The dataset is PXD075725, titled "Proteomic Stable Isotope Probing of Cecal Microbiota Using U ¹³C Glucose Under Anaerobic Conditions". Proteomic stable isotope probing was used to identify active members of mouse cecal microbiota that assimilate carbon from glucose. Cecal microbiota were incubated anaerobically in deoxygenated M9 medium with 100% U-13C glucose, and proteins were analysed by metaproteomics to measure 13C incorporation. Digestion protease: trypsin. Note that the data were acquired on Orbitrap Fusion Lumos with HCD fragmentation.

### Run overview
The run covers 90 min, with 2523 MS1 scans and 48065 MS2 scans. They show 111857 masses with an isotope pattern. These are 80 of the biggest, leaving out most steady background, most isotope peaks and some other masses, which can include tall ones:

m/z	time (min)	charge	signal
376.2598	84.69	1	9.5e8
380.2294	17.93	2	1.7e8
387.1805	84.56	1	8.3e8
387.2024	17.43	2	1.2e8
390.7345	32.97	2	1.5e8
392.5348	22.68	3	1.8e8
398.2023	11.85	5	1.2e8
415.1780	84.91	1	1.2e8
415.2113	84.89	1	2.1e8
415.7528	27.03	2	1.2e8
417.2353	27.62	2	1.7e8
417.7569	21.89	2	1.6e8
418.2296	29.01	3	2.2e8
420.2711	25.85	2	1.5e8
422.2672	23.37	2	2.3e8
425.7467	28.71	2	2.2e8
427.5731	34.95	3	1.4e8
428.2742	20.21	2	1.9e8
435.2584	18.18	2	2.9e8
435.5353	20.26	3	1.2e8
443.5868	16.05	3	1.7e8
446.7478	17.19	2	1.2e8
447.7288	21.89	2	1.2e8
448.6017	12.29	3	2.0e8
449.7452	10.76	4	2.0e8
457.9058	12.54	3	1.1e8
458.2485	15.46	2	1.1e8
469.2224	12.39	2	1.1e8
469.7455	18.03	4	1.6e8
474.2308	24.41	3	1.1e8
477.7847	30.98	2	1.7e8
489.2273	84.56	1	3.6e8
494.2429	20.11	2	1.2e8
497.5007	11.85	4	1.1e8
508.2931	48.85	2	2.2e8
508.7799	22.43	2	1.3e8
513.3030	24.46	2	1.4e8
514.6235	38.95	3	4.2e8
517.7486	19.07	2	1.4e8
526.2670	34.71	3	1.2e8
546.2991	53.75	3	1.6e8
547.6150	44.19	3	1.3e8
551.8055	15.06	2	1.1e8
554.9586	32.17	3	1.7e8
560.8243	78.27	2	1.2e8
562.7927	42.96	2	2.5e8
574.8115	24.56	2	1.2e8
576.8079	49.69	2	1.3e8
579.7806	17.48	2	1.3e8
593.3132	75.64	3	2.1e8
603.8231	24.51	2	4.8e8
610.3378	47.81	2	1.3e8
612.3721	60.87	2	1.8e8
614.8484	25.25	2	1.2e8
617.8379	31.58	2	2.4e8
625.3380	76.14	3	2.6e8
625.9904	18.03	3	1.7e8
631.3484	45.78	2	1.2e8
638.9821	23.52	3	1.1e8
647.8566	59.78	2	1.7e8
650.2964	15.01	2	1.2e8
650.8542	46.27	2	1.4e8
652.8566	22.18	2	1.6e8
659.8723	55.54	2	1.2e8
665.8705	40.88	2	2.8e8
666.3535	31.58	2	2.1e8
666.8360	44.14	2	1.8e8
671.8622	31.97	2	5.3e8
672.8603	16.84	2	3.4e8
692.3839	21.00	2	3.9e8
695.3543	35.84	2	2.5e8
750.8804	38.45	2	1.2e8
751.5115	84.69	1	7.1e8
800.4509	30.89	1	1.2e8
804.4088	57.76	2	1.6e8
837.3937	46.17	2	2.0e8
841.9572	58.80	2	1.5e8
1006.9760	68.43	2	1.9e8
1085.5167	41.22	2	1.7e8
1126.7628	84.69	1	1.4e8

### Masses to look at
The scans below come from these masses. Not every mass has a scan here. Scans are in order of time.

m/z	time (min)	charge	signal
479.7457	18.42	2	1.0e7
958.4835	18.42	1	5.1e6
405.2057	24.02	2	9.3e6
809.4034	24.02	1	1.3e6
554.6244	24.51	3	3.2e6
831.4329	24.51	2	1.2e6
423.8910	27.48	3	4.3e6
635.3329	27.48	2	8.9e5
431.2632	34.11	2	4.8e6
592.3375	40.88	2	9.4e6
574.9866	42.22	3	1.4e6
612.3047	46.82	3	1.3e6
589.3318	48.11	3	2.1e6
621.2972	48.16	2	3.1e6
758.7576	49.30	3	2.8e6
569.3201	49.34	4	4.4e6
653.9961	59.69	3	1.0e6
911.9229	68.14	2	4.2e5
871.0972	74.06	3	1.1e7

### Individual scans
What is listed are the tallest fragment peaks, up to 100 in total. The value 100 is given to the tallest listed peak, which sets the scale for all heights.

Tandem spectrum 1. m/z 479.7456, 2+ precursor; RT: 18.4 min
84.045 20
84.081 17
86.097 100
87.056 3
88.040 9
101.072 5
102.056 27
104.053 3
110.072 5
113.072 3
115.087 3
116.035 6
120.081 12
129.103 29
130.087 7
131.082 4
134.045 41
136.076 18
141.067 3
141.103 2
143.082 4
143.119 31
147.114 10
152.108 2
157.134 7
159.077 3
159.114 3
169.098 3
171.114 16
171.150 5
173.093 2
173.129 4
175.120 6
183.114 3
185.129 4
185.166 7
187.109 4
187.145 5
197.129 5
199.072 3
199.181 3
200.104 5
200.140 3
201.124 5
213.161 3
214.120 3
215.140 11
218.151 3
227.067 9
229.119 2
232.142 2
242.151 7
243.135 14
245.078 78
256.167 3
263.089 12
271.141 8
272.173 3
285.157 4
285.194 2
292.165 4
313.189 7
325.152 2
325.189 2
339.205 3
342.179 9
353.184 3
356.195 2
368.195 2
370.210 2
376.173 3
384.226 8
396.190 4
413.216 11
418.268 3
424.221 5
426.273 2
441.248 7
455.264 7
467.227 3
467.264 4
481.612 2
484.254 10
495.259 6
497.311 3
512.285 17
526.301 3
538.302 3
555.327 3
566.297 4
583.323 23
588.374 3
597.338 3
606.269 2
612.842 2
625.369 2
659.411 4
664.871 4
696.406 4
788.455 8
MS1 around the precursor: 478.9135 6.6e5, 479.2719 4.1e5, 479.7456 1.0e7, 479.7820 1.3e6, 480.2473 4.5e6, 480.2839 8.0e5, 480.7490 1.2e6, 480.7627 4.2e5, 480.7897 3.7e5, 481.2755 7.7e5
Peptide call: VAAAQAAIED
Estimated confidence: confident, 99%
Annotation:
mz,ion
84.05,imm. E-H2O
86.10,imm. L/I
88.04,imm. D
101.07,imm. Q
102.06,imm. E
115.09,int AA-CO
116.04,y1-H2O
134.05,y1
143.08,int AA
143.12,a2
157.13,int AI-CO
171.11,b2
185.13,int AI
200.10,int AQ
214.12,int AAA
215.14,int IE-CO
242.15,b3
243.14,int IE
245.08,y2-H2O
256.17,int AAI
263.09,y2
271.14,int AAQ
285.19,a4
313.19,b4
342.18,int AAAQ
376.17,y3
384.23,int QAAI
424.22,b5-NH3
441.25,b5
495.26,b6-NH3
512.29,b6
555.33,a7
566.30,b7-NH3
583.32,b7
696.41,b8

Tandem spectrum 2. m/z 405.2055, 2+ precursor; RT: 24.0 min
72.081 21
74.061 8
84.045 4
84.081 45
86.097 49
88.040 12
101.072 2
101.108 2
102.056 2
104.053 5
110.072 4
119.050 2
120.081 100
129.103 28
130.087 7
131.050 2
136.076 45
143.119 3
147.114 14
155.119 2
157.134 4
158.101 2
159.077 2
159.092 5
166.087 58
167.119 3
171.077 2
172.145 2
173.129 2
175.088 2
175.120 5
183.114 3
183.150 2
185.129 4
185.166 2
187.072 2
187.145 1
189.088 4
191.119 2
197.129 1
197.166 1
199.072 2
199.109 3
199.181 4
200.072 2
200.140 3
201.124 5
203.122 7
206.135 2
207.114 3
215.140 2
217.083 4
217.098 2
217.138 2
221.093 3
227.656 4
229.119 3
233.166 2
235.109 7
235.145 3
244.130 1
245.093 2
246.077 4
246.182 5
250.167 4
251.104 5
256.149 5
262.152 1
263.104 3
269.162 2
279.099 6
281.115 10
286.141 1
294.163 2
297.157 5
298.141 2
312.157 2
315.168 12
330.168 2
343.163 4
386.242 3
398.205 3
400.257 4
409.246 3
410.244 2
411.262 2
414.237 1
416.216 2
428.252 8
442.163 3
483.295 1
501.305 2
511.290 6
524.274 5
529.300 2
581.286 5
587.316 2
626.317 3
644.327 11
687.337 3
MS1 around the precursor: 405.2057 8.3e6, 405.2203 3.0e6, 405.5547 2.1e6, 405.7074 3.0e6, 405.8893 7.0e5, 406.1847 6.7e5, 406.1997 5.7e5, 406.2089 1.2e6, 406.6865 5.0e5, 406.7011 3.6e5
Peptide call: KADLTDF
Estimated confidence: fairly confident, 95%
Annotation:
mz,ion
74.06,imm. T
84.08,imm. K-NH3
86.10,imm. L/I
88.04,imm. D
101.11,a1
120.08,imm. F
159.08,int AD-CO
166.09,y1
172.15,a2
183.11,b2-NH3
187.07,int AD
187.15,int LT-CO
189.09,int TD-CO
197.13,int LT-H2O
199.07,int TD-H2O
200.14,b2
201.12,int DL-CO
215.14,int LT
217.08,int TD
229.12,int DL
256.15,b5-H2O²⁺
263.10,y2-H2O
281.12,y2
297.16,b3-H2O
298.14,b3-NH3
312.16,int DLT-H2O
315.17,b3
330.17,int DLT
400.26,a4
410.24,b4-H2O
428.25,b4
501.31,a5
511.29,b5-H2O
529.30,b5
626.32,b6-H2O
644.33,b6

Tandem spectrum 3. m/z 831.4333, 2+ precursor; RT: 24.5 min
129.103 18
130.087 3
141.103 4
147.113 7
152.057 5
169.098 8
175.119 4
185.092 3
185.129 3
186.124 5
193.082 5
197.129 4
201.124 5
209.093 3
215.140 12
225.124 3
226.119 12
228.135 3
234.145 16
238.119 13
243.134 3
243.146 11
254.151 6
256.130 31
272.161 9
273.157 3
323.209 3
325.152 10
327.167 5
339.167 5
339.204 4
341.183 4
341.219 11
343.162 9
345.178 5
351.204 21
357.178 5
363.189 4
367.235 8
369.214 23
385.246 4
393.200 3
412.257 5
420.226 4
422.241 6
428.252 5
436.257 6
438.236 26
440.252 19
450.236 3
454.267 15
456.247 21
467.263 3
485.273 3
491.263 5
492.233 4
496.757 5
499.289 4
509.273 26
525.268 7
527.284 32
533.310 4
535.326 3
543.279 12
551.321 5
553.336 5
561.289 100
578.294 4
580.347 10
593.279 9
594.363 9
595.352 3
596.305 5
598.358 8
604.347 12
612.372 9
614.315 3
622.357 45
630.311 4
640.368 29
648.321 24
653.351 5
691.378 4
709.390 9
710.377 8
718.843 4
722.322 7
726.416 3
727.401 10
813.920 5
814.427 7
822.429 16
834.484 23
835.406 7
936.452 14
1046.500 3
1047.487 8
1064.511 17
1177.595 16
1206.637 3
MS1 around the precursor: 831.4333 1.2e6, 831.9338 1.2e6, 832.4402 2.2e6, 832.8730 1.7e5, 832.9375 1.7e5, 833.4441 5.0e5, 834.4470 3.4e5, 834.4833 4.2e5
Peptide call: ELNKLQTLETEESK
Estimated confidence: confident, 99%
Annotation:
mz,ion
129.10,y1-H2O
130.09,y1-NH3
147.11,y1
215.14,a2
225.12,b2-H2O
234.15,y2
243.13,b2
339.17,b3-H2O
345.18,y3-H2O
357.18,b3
363.19,y3
467.26,b4-H2O
485.27,b4
492.23,y4
580.35,b5-H2O
593.28,y5
598.36,b5
653.35,y11²⁺
709.39,b6-NH3
710.38,y12²⁺
722.32,y6
726.42,b6
822.43,prec-H2O²⁺
835.41,y7
936.45,y8
1046.50,y9-H2O
1047.49,y9-NH3
1064.51,y9
1177.60,y10

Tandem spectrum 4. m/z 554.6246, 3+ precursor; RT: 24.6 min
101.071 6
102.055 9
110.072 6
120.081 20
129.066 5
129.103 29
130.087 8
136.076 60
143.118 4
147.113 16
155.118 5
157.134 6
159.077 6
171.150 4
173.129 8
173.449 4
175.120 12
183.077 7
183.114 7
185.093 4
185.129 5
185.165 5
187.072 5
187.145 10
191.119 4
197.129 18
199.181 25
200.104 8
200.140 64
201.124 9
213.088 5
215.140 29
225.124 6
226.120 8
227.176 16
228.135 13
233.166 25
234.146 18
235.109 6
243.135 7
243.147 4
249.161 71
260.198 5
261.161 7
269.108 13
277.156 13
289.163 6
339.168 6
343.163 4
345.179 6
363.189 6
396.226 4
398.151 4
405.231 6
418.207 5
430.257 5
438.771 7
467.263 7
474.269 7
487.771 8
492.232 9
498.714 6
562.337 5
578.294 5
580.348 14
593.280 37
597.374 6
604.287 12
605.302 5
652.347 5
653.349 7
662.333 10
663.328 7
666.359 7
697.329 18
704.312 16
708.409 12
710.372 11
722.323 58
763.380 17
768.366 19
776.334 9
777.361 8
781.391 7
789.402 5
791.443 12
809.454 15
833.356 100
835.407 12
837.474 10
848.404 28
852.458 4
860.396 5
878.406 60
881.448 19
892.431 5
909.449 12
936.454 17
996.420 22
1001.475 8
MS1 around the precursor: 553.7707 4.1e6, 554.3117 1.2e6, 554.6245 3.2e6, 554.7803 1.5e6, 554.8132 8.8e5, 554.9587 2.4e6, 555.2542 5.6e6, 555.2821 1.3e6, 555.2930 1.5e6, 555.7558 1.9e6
The same neutral mass as scan 3, at another charge and at about the same time. The peaks in common include scan 3's y3, y4, y5, y6, y7, y8, y11²⁺ and y12²⁺.
Peptide call: ELNKLQTLETEESK
Estimated confidence: confident, 99%
Annotation:
mz,ion
101.07,imm. Q
102.06,a1
129.10,y1-H2O
130.09,y1-NH3
147.11,y1
215.14,a2
225.12,b2-H2O
234.15,y2
243.14,b2
339.17,b3-H2O
345.18,y3-H2O
363.19,y3
405.23,b7-H2O²⁺
418.21,y7²⁺
467.26,b4-H2O
492.23,y4
580.35,b5-H2O
593.28,y5
653.35,y11²⁺
704.31,y6-H2O
708.41,b6-H2O
710.37,y12²⁺
722.32,y6
809.45,b7-H2O
835.41,y7
936.45,y8
Likely co-fragmented peptide: LYGGDWENR, 2+, precursor 555.25. Ions: y1 175.12, b2 277.16, y2 289.16, y4 604.29, y6 776.33, y7 833.36, y8 996.42

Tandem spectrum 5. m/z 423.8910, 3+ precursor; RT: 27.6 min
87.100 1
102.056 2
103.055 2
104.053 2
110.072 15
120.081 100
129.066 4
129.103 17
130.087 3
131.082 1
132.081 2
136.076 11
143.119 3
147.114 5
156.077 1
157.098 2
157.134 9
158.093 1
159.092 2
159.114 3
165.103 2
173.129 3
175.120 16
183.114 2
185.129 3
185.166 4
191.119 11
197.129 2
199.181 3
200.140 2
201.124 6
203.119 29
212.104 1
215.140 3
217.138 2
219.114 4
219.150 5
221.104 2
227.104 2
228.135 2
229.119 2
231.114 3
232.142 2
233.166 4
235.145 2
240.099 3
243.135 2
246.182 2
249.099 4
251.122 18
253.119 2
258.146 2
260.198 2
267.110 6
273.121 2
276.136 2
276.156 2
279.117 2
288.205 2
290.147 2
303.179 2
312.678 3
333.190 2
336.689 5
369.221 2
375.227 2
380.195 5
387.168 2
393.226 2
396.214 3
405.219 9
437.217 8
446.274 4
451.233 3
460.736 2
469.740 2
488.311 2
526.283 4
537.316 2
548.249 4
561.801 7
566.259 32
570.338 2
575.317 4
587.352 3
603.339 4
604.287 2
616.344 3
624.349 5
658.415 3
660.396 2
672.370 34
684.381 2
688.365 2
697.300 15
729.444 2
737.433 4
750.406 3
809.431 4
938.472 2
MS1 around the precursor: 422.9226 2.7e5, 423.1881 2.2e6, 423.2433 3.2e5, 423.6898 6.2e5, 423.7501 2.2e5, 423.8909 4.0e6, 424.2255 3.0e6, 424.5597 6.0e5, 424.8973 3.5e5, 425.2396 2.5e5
Peptide call: FAIEHPEISAR
Estimated confidence: confident, 99%
Annotation:
mz,ion
102.06,imm. E
110.07,imm. H
120.08,imm. F
157.13,int AI-CO
158.09,y1-NH3
173.13,int IS-CO
175.12,y1
183.11,int IS-H2O
185.13,int AI
191.12,a2
201.12,int IS
215.14,int IE-CO
219.11,b2
227.10,int PE
243.14,int IE
249.10,int EH-H2O
267.11,int EH
333.19,y3
336.69,y6²⁺
380.20,int IEH
396.21,y7-H2O²⁺
405.22,y7²⁺
446.27,y4
451.23,int AIEH
460.74,y8-H2O²⁺
469.74,y8²⁺
526.28,y9²⁺
561.80,y10²⁺
575.32,y5
672.37,y6
809.43,y7
938.47,y8

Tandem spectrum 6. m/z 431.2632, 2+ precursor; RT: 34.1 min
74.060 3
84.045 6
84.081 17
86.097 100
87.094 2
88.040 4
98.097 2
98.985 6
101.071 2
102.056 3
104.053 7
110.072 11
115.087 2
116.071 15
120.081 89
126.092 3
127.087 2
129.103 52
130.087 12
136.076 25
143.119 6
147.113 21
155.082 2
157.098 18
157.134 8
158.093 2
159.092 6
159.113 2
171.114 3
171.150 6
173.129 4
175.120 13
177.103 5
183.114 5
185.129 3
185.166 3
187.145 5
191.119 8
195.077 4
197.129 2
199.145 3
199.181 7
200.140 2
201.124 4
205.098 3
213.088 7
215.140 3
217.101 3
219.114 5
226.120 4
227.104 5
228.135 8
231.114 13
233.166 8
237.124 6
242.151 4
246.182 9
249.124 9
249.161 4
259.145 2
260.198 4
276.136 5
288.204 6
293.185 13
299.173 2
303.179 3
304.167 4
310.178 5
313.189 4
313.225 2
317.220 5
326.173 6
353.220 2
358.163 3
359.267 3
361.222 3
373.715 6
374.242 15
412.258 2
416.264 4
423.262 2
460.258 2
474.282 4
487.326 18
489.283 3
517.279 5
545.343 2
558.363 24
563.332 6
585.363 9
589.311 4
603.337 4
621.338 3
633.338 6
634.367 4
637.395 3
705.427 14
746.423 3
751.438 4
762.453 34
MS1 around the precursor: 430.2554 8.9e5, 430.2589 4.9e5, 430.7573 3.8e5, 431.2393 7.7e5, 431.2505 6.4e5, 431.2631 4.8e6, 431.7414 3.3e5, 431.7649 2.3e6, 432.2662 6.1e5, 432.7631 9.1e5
Peptide call: VGFALGAVK
Estimated confidence: confident, 99%
Annotation:
mz,ion
84.08,imm. K-NH3
86.10,imm. L/I
120.08,imm. F
129.10,a2
130.09,y1-NH3
143.12,int LG-CO
147.11,y1
157.10,b2
157.13,int AL-CO
171.11,int LG
177.10,int GF-CO
185.13,int AL
191.12,int FA-CO
205.10,int GF
219.11,int FA
228.14,int GAV
242.15,int ALG
246.18,y2
276.14,int GFA
304.17,b3
313.19,int ALGA
317.22,y3
353.22,y7²⁺
374.24,y4
487.33,y5
558.36,y6
705.43,y7
762.45,y8

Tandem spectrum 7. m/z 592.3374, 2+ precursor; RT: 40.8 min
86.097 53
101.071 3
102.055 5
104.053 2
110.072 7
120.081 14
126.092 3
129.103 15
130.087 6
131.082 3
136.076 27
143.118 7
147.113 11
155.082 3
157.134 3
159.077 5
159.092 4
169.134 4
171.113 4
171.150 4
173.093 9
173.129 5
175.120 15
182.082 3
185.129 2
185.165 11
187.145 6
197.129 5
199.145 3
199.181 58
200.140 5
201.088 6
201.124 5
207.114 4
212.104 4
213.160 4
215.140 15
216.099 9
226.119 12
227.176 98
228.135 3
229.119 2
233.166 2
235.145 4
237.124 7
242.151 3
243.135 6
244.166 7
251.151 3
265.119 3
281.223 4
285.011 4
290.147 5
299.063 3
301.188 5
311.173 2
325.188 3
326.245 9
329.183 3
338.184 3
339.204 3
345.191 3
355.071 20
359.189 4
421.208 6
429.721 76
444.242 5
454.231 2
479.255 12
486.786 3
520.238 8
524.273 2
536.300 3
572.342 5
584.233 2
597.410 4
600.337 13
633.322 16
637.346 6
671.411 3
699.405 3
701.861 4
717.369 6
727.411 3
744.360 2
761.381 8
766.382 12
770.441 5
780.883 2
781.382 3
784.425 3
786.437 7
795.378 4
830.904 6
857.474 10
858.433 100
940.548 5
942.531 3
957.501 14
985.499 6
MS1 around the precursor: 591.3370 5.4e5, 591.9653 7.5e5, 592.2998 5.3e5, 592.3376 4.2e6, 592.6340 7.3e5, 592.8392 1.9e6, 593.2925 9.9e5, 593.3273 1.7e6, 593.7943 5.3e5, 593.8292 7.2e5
Peptide call: ILVPQLTEDR
Estimated confidence: confident, 99%
Annotation:
mz,ion
86.10,imm. L/I
101.07,imm. Q
102.06,imm. E
169.13,int VP-CO
175.12,y1
185.17,int LV-CO
187.15,int LT-CO
197.13,int VP
199.18,a2
213.16,int LV
215.14,int LT
226.12,int PQ
227.18,b2
242.15,int QL
290.15,y2
325.19,int VPQ
326.25,b3
339.20,int PQL
421.21,y7-NH3²⁺
429.72,y7²⁺
479.26,y8²⁺
520.24,y4
633.32,y5
744.36,y6-NH3
761.38,y6
858.43,y7
957.50,y8

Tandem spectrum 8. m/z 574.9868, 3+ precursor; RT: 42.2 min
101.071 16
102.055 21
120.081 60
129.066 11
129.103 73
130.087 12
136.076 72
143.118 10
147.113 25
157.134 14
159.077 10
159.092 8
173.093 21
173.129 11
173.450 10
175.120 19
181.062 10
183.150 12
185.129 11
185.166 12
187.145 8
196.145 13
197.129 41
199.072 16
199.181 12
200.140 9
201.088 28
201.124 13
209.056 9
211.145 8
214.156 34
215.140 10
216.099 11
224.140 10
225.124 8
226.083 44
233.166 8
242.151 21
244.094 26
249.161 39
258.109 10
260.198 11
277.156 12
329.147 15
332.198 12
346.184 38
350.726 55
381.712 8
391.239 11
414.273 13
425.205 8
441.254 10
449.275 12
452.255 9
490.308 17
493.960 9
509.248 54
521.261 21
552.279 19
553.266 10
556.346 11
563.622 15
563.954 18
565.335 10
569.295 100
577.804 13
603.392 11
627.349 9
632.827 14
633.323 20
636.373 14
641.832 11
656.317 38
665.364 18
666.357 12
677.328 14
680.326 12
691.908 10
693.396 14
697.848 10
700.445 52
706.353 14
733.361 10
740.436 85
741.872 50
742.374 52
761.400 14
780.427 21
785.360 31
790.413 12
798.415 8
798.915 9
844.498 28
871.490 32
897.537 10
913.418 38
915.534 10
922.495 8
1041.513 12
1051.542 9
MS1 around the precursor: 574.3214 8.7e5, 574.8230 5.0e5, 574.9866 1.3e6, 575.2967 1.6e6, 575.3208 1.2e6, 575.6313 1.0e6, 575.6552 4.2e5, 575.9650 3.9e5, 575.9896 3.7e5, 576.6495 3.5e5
Peptide call: ENPPKELAGSPIVMIK
Estimated confidence: confident, 99%
Annotation:
mz,ion
102.06,a1
129.10,y1-H2O
130.09,y1-NH3
147.11,y1
216.10,a2
226.08,b2-H2O
242.15,int LAG
244.09,b2
260.20,y2
350.73,y6²⁺
391.24,y3
441.25,int PIVM
452.26,int PPKE
490.31,y4
493.96,y14³⁺
552.28,b11-NH3²⁺
565.34,int PPKEL
603.39,y5
636.37,int PPKELA
677.33,b6-H2O
691.91,y13²⁺
700.45,y6
740.44,y14²⁺
790.41,b7-H2O
844.50,y8
915.53,y9

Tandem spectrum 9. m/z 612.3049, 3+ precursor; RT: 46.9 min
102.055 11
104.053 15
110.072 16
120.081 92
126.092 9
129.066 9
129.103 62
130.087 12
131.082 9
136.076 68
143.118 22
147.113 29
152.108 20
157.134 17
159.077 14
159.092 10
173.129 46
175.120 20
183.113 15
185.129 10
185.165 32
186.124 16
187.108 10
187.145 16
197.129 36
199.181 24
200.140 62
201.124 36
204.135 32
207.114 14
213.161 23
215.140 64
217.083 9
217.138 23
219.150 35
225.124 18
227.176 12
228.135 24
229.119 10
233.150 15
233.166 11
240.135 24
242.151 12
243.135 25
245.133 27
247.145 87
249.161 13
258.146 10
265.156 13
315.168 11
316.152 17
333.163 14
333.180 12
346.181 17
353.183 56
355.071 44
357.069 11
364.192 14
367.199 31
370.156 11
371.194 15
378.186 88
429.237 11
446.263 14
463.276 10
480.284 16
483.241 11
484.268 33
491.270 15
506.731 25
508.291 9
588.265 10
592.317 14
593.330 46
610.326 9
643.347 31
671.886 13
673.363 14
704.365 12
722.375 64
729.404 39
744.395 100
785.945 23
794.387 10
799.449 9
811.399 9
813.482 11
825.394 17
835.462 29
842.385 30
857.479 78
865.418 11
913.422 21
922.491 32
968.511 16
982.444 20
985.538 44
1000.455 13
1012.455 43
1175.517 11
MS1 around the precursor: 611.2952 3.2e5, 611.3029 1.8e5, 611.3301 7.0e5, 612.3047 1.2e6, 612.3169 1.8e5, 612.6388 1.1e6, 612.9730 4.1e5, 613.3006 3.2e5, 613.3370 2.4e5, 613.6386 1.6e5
Peptide call: MTHISTGGGASLEFLEGK
Estimated confidence: confident, 99%
Annotation:
mz,ion
102.06,imm. E
104.05,imm. M
110.07,imm. H
120.08,imm. F
129.10,y1-H2O
130.09,y1-NH3
147.11,y1
186.12,y2-H2O
187.11,y2-NH3
204.14,y2
315.17,y3-H2O
316.15,y3-NH3
333.18,y3
370.16,b3
429.24,y4-NH3
446.26,y4
483.24,b4
593.33,y5
704.37,y6-H2O
722.38,y6
835.46,y7
842.39,b9
913.42,b10
922.49,y8
982.44,b11-H2O
1000.46,b11

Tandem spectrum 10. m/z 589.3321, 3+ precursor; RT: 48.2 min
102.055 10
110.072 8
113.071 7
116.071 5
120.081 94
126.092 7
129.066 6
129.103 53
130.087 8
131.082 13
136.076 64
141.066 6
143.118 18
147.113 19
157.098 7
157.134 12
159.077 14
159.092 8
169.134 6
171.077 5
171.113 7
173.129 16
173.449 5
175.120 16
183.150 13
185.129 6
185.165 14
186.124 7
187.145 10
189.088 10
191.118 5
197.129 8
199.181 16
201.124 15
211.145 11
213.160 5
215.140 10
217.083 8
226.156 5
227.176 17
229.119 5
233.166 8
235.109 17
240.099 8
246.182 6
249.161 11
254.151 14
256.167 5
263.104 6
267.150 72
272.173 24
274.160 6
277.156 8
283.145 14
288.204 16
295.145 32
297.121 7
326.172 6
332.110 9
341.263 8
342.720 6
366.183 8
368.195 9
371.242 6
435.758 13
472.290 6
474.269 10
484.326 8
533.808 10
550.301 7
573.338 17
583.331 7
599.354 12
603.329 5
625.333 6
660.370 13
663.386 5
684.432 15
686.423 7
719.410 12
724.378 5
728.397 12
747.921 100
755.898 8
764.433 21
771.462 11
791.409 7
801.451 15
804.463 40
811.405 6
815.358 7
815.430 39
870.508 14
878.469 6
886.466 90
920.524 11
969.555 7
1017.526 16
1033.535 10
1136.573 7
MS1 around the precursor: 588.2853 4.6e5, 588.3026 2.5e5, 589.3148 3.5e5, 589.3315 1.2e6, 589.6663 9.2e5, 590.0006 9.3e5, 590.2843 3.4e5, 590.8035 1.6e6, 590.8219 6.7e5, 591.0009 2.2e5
Peptide call: GTIGGRPGEGLSPLDIVK
Estimated confidence: fairly confident, 90%
Annotation:
mz,ion
102.06,imm. E
129.10,y1-H2O
130.09,y1-NH3
131.08,a2
141.07,b2-H2O
147.11,y1
159.08,b2
246.18,y2
254.15,b3-H2O
342.72,y6²⁺
368.20,b5-H2O
583.33,prec-H2O³⁺
684.43,y6
719.41,y14²⁺
747.92,y15²⁺
771.46,y7
804.46,y16²⁺

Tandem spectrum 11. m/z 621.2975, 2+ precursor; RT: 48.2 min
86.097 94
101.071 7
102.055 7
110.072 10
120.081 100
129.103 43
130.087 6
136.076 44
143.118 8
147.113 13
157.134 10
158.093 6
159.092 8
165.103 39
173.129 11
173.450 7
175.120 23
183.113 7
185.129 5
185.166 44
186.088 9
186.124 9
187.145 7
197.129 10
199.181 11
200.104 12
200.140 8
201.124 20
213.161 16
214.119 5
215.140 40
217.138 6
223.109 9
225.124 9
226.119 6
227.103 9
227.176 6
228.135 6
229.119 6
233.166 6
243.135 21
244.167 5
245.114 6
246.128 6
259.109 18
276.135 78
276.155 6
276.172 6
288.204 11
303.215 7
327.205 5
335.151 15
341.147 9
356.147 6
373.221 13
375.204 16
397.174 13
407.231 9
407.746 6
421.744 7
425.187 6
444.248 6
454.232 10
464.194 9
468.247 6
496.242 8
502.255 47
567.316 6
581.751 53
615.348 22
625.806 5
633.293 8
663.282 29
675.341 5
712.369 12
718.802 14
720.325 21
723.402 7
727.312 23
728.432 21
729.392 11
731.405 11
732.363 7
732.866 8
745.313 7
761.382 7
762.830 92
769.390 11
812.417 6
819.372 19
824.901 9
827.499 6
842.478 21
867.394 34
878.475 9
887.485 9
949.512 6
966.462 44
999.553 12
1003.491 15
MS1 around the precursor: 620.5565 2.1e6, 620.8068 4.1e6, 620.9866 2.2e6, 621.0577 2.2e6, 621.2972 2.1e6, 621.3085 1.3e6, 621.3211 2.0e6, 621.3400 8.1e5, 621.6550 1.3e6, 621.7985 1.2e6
Peptide call: FQVFSMPEEK
Estimated confidence: confident, 99%
Annotation:
mz,ion
101.07,imm. Q
102.06,imm. E
120.08,imm. F
129.10,y1-H2O
130.09,y1-NH3
147.11,y1
259.11,b2-NH3
276.14,b2
276.16,y2
356.15,int PEE
375.20,b3
502.26,y4
633.29,y5
720.33,y6
867.39,y7
966.46,y8
Likely co-fragmented peptide: FKLPENLIAQYPSENRDEC(cam)R, 4+, precursor 620.56. Ions: y1 175.12, b2 276.17, y2 335.15, y3 464.19, b5 615.35, b6 729.39, b7 842.48

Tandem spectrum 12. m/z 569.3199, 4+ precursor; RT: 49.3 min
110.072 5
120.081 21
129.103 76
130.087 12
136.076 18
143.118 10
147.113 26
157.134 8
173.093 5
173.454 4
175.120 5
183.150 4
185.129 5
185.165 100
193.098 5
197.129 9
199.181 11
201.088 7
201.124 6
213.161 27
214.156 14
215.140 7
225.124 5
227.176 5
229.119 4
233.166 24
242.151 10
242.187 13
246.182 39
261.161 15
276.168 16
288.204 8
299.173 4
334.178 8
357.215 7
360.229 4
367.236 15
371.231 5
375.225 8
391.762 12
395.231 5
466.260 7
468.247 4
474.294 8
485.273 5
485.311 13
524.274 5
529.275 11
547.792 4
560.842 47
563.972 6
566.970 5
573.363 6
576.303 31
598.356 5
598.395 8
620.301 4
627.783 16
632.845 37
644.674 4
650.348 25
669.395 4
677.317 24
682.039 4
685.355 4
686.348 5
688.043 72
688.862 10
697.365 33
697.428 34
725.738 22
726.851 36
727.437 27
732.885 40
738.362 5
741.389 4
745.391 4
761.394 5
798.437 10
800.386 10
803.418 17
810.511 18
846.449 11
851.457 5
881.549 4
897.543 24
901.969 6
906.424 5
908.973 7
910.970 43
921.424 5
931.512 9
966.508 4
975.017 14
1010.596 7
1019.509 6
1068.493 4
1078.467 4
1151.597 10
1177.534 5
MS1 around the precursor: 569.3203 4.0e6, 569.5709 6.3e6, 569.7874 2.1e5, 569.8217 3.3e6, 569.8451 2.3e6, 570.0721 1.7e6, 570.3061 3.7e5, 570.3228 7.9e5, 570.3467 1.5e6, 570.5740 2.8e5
Peptide call: VILKENIAELGYKDDVVEVK
Estimated confidence: confident, 99%
Annotation:
mz,ion
129.10,y1-H2O
130.09,y1-NH3
136.08,imm. Y
147.11,y1
157.13,int IA-CO
173.09,int AE-CO
185.13,int IA
185.17,a2
199.18,int IL-CO
201.09,int AE
201.12,int VE-CO
213.16,b2
227.18,int IL
229.12,int VE
242.19,int LK
246.18,y2
299.17,int NIA
334.18,int LGY
357.22,y3-H2O
371.23,int LKE
375.23,y3
466.26,y8²⁺
474.29,y4
485.27,int LKEN
547.79,y9²⁺
573.36,y5
576.30,y10²⁺
632.85,y11²⁺
650.35,y17³⁺
688.04,y18³⁺
697.37,y12²⁺
697.43,b6
725.74,y19³⁺
732.89,y13²⁺
803.42,y7
810.51,b7
846.45,y15²⁺
851.46,b15²⁺
881.55,b8
901.97,y16-H2O²⁺
910.97,y16²⁺
931.51,y8
966.51,y17-NH3²⁺
975.02,y17²⁺
1010.60,b9
1151.60,y10

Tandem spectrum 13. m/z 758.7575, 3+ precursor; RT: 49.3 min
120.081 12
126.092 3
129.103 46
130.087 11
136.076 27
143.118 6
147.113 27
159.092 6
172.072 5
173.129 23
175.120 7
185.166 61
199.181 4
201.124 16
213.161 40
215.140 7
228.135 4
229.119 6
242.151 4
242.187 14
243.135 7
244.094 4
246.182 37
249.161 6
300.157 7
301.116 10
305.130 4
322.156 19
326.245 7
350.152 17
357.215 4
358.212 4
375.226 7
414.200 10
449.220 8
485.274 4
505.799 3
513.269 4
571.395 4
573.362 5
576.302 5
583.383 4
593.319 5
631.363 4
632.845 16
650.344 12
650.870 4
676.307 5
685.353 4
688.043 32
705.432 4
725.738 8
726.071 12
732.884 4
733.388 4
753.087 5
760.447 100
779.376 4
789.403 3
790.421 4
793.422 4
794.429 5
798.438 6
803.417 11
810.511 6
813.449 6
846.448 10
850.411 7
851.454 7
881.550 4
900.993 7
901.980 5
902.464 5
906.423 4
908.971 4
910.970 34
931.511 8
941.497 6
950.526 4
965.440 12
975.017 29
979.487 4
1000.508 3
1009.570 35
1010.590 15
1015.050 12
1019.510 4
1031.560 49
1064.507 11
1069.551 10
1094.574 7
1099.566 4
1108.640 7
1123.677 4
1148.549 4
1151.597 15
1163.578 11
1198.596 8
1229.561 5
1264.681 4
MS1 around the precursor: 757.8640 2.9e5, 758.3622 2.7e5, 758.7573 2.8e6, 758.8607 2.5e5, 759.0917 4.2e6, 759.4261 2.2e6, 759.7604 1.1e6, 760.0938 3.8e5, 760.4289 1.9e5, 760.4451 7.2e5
The same neutral mass as scan 12, in a different charge state and at about the same time. Recurring here: scan 12's y11²⁺, y13²⁺, y15²⁺, y16²⁺, y17²⁺, y17³⁺, y18³⁺ and y19³⁺.
Peptide call: VILKENIAELGYKDDVVEVK
Estimated confidence: confident, 99%
Annotation:
mz,ion
129.10,y1-H2O
130.09,y1-NH3
136.08,imm. Y
147.11,y1
185.17,a2
201.12,int VE-CO
213.16,b2
215.14,int EL-CO
228.14,int NI
229.12,int VE
242.19,int LK
243.14,int EL
244.09,int EN
246.18,y2
300.16,int ELG
326.25,b3
357.22,y3-H2O
375.23,y3
485.27,int LKEN
505.80,b9²⁺
573.36,y5
576.30,y10²⁺
583.38,b5
632.85,y11²⁺
650.34,y17³⁺
688.04,y18³⁺
725.74,y19³⁺
726.07,y19³⁺ 13C
732.88,y13²⁺
733.39,y13²⁺ 13C
753.09,prec-NH3³⁺
803.42,y7
810.51,b7
846.45,y15²⁺
851.45,b15²⁺
881.55,b8
900.99,b16²⁺
902.46,y16-NH3²⁺
910.97,y16²⁺
931.51,y8
950.53,b17²⁺
975.02,y17²⁺
1010.59,b9
1015.05,b18²⁺
1031.56,y18²⁺
1094.57,y9
1123.68,b10
1151.60,y10
1264.68,y11

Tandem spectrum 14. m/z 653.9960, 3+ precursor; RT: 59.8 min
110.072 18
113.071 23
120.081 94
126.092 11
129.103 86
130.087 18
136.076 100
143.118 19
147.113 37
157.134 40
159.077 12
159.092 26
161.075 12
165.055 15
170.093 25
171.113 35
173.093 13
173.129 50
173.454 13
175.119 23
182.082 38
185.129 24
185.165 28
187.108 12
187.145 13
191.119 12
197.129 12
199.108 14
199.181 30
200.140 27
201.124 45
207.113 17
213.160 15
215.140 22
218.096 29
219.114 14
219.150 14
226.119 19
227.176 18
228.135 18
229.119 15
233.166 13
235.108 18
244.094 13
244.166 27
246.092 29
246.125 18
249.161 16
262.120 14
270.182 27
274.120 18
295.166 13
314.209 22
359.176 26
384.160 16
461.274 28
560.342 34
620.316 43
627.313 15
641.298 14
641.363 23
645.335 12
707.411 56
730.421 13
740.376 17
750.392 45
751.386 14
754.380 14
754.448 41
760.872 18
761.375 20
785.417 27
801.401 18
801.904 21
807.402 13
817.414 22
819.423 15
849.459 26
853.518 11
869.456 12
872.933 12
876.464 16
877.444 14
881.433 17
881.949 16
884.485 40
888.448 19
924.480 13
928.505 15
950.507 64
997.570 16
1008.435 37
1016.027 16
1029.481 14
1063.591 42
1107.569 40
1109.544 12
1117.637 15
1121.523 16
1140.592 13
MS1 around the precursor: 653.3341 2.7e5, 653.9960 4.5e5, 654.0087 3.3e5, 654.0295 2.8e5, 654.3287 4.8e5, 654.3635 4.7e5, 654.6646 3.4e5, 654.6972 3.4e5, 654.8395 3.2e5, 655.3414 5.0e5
Peptide call: TPQLC(cam)AVALEHFNNFAK
Estimated confidence: fairly confident, 90%
Annotation:
mz,ion
110.07,imm. H
120.08,imm. F
129.10,y1-H2O
130.09,y1-NH3
147.11,y1
171.11,a2
199.11,b2
200.14,y2-H2O
201.12,y2-NH3
620.32,y16³⁺
645.34,y11²⁺
740.38,y6
760.87,y13²⁺
761.38,y13²⁺ 13C
817.41,y14²⁺
872.93,y15-NH3²⁺

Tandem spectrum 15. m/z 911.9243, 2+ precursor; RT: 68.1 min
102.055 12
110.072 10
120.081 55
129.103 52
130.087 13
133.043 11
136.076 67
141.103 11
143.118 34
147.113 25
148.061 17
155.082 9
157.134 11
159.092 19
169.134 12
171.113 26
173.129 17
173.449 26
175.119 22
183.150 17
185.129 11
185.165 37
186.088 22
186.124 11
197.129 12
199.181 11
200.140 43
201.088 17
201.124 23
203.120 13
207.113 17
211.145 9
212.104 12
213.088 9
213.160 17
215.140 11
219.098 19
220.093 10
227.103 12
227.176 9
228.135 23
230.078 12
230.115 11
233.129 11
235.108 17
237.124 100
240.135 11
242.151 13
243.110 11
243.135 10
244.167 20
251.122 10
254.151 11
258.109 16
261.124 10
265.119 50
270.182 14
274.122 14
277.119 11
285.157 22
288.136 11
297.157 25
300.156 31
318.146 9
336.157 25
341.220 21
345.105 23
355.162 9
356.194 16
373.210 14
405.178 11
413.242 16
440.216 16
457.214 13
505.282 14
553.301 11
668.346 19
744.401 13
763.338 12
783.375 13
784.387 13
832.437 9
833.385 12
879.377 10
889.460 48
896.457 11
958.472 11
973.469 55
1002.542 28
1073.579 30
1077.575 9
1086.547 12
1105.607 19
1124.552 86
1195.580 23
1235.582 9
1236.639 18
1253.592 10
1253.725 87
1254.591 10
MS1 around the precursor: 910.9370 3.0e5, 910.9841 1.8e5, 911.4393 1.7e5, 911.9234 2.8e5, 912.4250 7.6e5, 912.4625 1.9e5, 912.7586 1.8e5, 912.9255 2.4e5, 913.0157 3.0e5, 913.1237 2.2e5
Peptide call: TYASFEPMLDYC(cam)VVK
Estimated confidence: confident, 99%
Annotation:
mz,ion
102.06,imm. E
120.08,imm. F
129.10,y1-H2O
130.09,y1-NH3
133.04,imm. C(cam)
136.08,imm. Y
147.11,y1
237.12,a2
265.12,b2
318.15,b3-H2O
336.16,b3
405.18,b4-H2O
440.22,y7-NH3²⁺
457.21,int PMLD
505.28,y4
668.35,y5
783.38,y6
896.46,y7
1124.55,y9
1235.58,y10-H2O
1253.59,y10
1254.59,y10 13C
Likely co-fragmented peptide: GPNADEYALGMAELAAAR, 2+, precursor 910.44. Ions: b2 155.08, y1 175.12, y8 832.44, y9 889.46, y10 1002.54, y11 1073.58, y12 1236.64

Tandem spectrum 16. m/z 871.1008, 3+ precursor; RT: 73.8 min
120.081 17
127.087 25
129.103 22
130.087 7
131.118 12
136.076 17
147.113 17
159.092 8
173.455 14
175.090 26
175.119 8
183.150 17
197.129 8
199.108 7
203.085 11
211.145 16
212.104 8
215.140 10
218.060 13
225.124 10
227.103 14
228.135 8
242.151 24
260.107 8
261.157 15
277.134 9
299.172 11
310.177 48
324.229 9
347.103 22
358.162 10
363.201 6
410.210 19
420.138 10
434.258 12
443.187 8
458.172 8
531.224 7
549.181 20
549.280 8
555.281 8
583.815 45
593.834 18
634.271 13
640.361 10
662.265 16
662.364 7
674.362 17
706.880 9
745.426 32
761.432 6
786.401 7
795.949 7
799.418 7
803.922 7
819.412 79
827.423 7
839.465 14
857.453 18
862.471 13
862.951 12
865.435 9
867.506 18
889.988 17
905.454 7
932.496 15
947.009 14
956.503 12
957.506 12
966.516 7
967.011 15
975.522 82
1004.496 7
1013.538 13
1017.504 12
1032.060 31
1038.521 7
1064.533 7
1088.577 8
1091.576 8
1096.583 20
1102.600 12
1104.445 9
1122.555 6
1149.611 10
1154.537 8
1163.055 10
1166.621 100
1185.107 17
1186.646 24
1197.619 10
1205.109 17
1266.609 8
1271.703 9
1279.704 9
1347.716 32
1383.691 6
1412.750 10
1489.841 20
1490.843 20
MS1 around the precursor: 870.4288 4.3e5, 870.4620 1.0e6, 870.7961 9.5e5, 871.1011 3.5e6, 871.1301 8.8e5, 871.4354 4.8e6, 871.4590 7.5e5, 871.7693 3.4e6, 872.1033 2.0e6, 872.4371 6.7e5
Peptide call: AMGC(cam)EIGNTSTPIIPLFIRDDYK
Estimated confidence: confident, 99%
Annotation:
mz,ion
120.08,imm. F
129.10,y1-H2O
130.09,y1-NH3
136.08,imm. Y
147.11,y1
175.09,a2
183.15,int PI-CO
199.11,int TP
203.09,b2
211.15,int PI
218.06,int GC(cam)
260.11,b3
310.18,y2
324.23,int PII
347.10,int GC(cam)E
420.14,b4
549.18,b5
583.82,y9²⁺
634.27,a6
640.36,y10²⁺
662.27,b6
745.43,y12²⁺
795.95,y13²⁺
839.47,y14²⁺
865.44,prec-NH3³⁺
889.99,y15²⁺
947.01,y16²⁺
966.52,y17-H2O²⁺
967.01,y17-NH3²⁺
975.52,y17²⁺
1032.06,y18²⁺
1096.58,y19²⁺
1104.45,b11-H2O
1166.62,y9
1205.11,y21²⁺
1279.70,y10
1489.84,y12
1490.84,y12 13C
Likely co-fragmented peptide: LQGMNITFVTSAPTDEEGFALLKK, 3+, precursor 870.79. Ions: b2 242.15, b3 299.17, b8 905.45, y10 1149.61, y12 1347.72

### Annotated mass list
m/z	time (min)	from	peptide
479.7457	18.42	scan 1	VAAAQAAIED
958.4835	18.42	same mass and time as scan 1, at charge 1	VAAAQAAIED
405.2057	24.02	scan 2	KADLTDF
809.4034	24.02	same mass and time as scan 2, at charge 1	KADLTDF
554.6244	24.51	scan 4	ELNKLQTLETEESK
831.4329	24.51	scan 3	ELNKLQTLETEESK
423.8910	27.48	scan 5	FAIEHPEISAR
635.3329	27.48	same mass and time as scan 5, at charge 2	FAIEHPEISAR
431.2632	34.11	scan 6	VGFALGAVK
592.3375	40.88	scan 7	ILVPQLTEDR
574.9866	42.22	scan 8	ENPPKELAGSPIVMIK
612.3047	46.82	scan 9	MTHISTGGGASLEFLEGK
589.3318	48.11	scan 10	GTIGGRPGEGLSPLDIVK
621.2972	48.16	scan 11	FQVFSMPEEK
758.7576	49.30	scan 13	VILKENIAELGYKDDVVEVK
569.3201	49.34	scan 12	VILKENIAELGYKDDVVEVK
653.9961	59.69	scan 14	TPQLC(cam)AVALEHFNNFAK
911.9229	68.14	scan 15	TYASFEPMLDYC(cam)VVK
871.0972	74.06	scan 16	AMGC(cam)EIGNTSTPIIPLFIRDDYK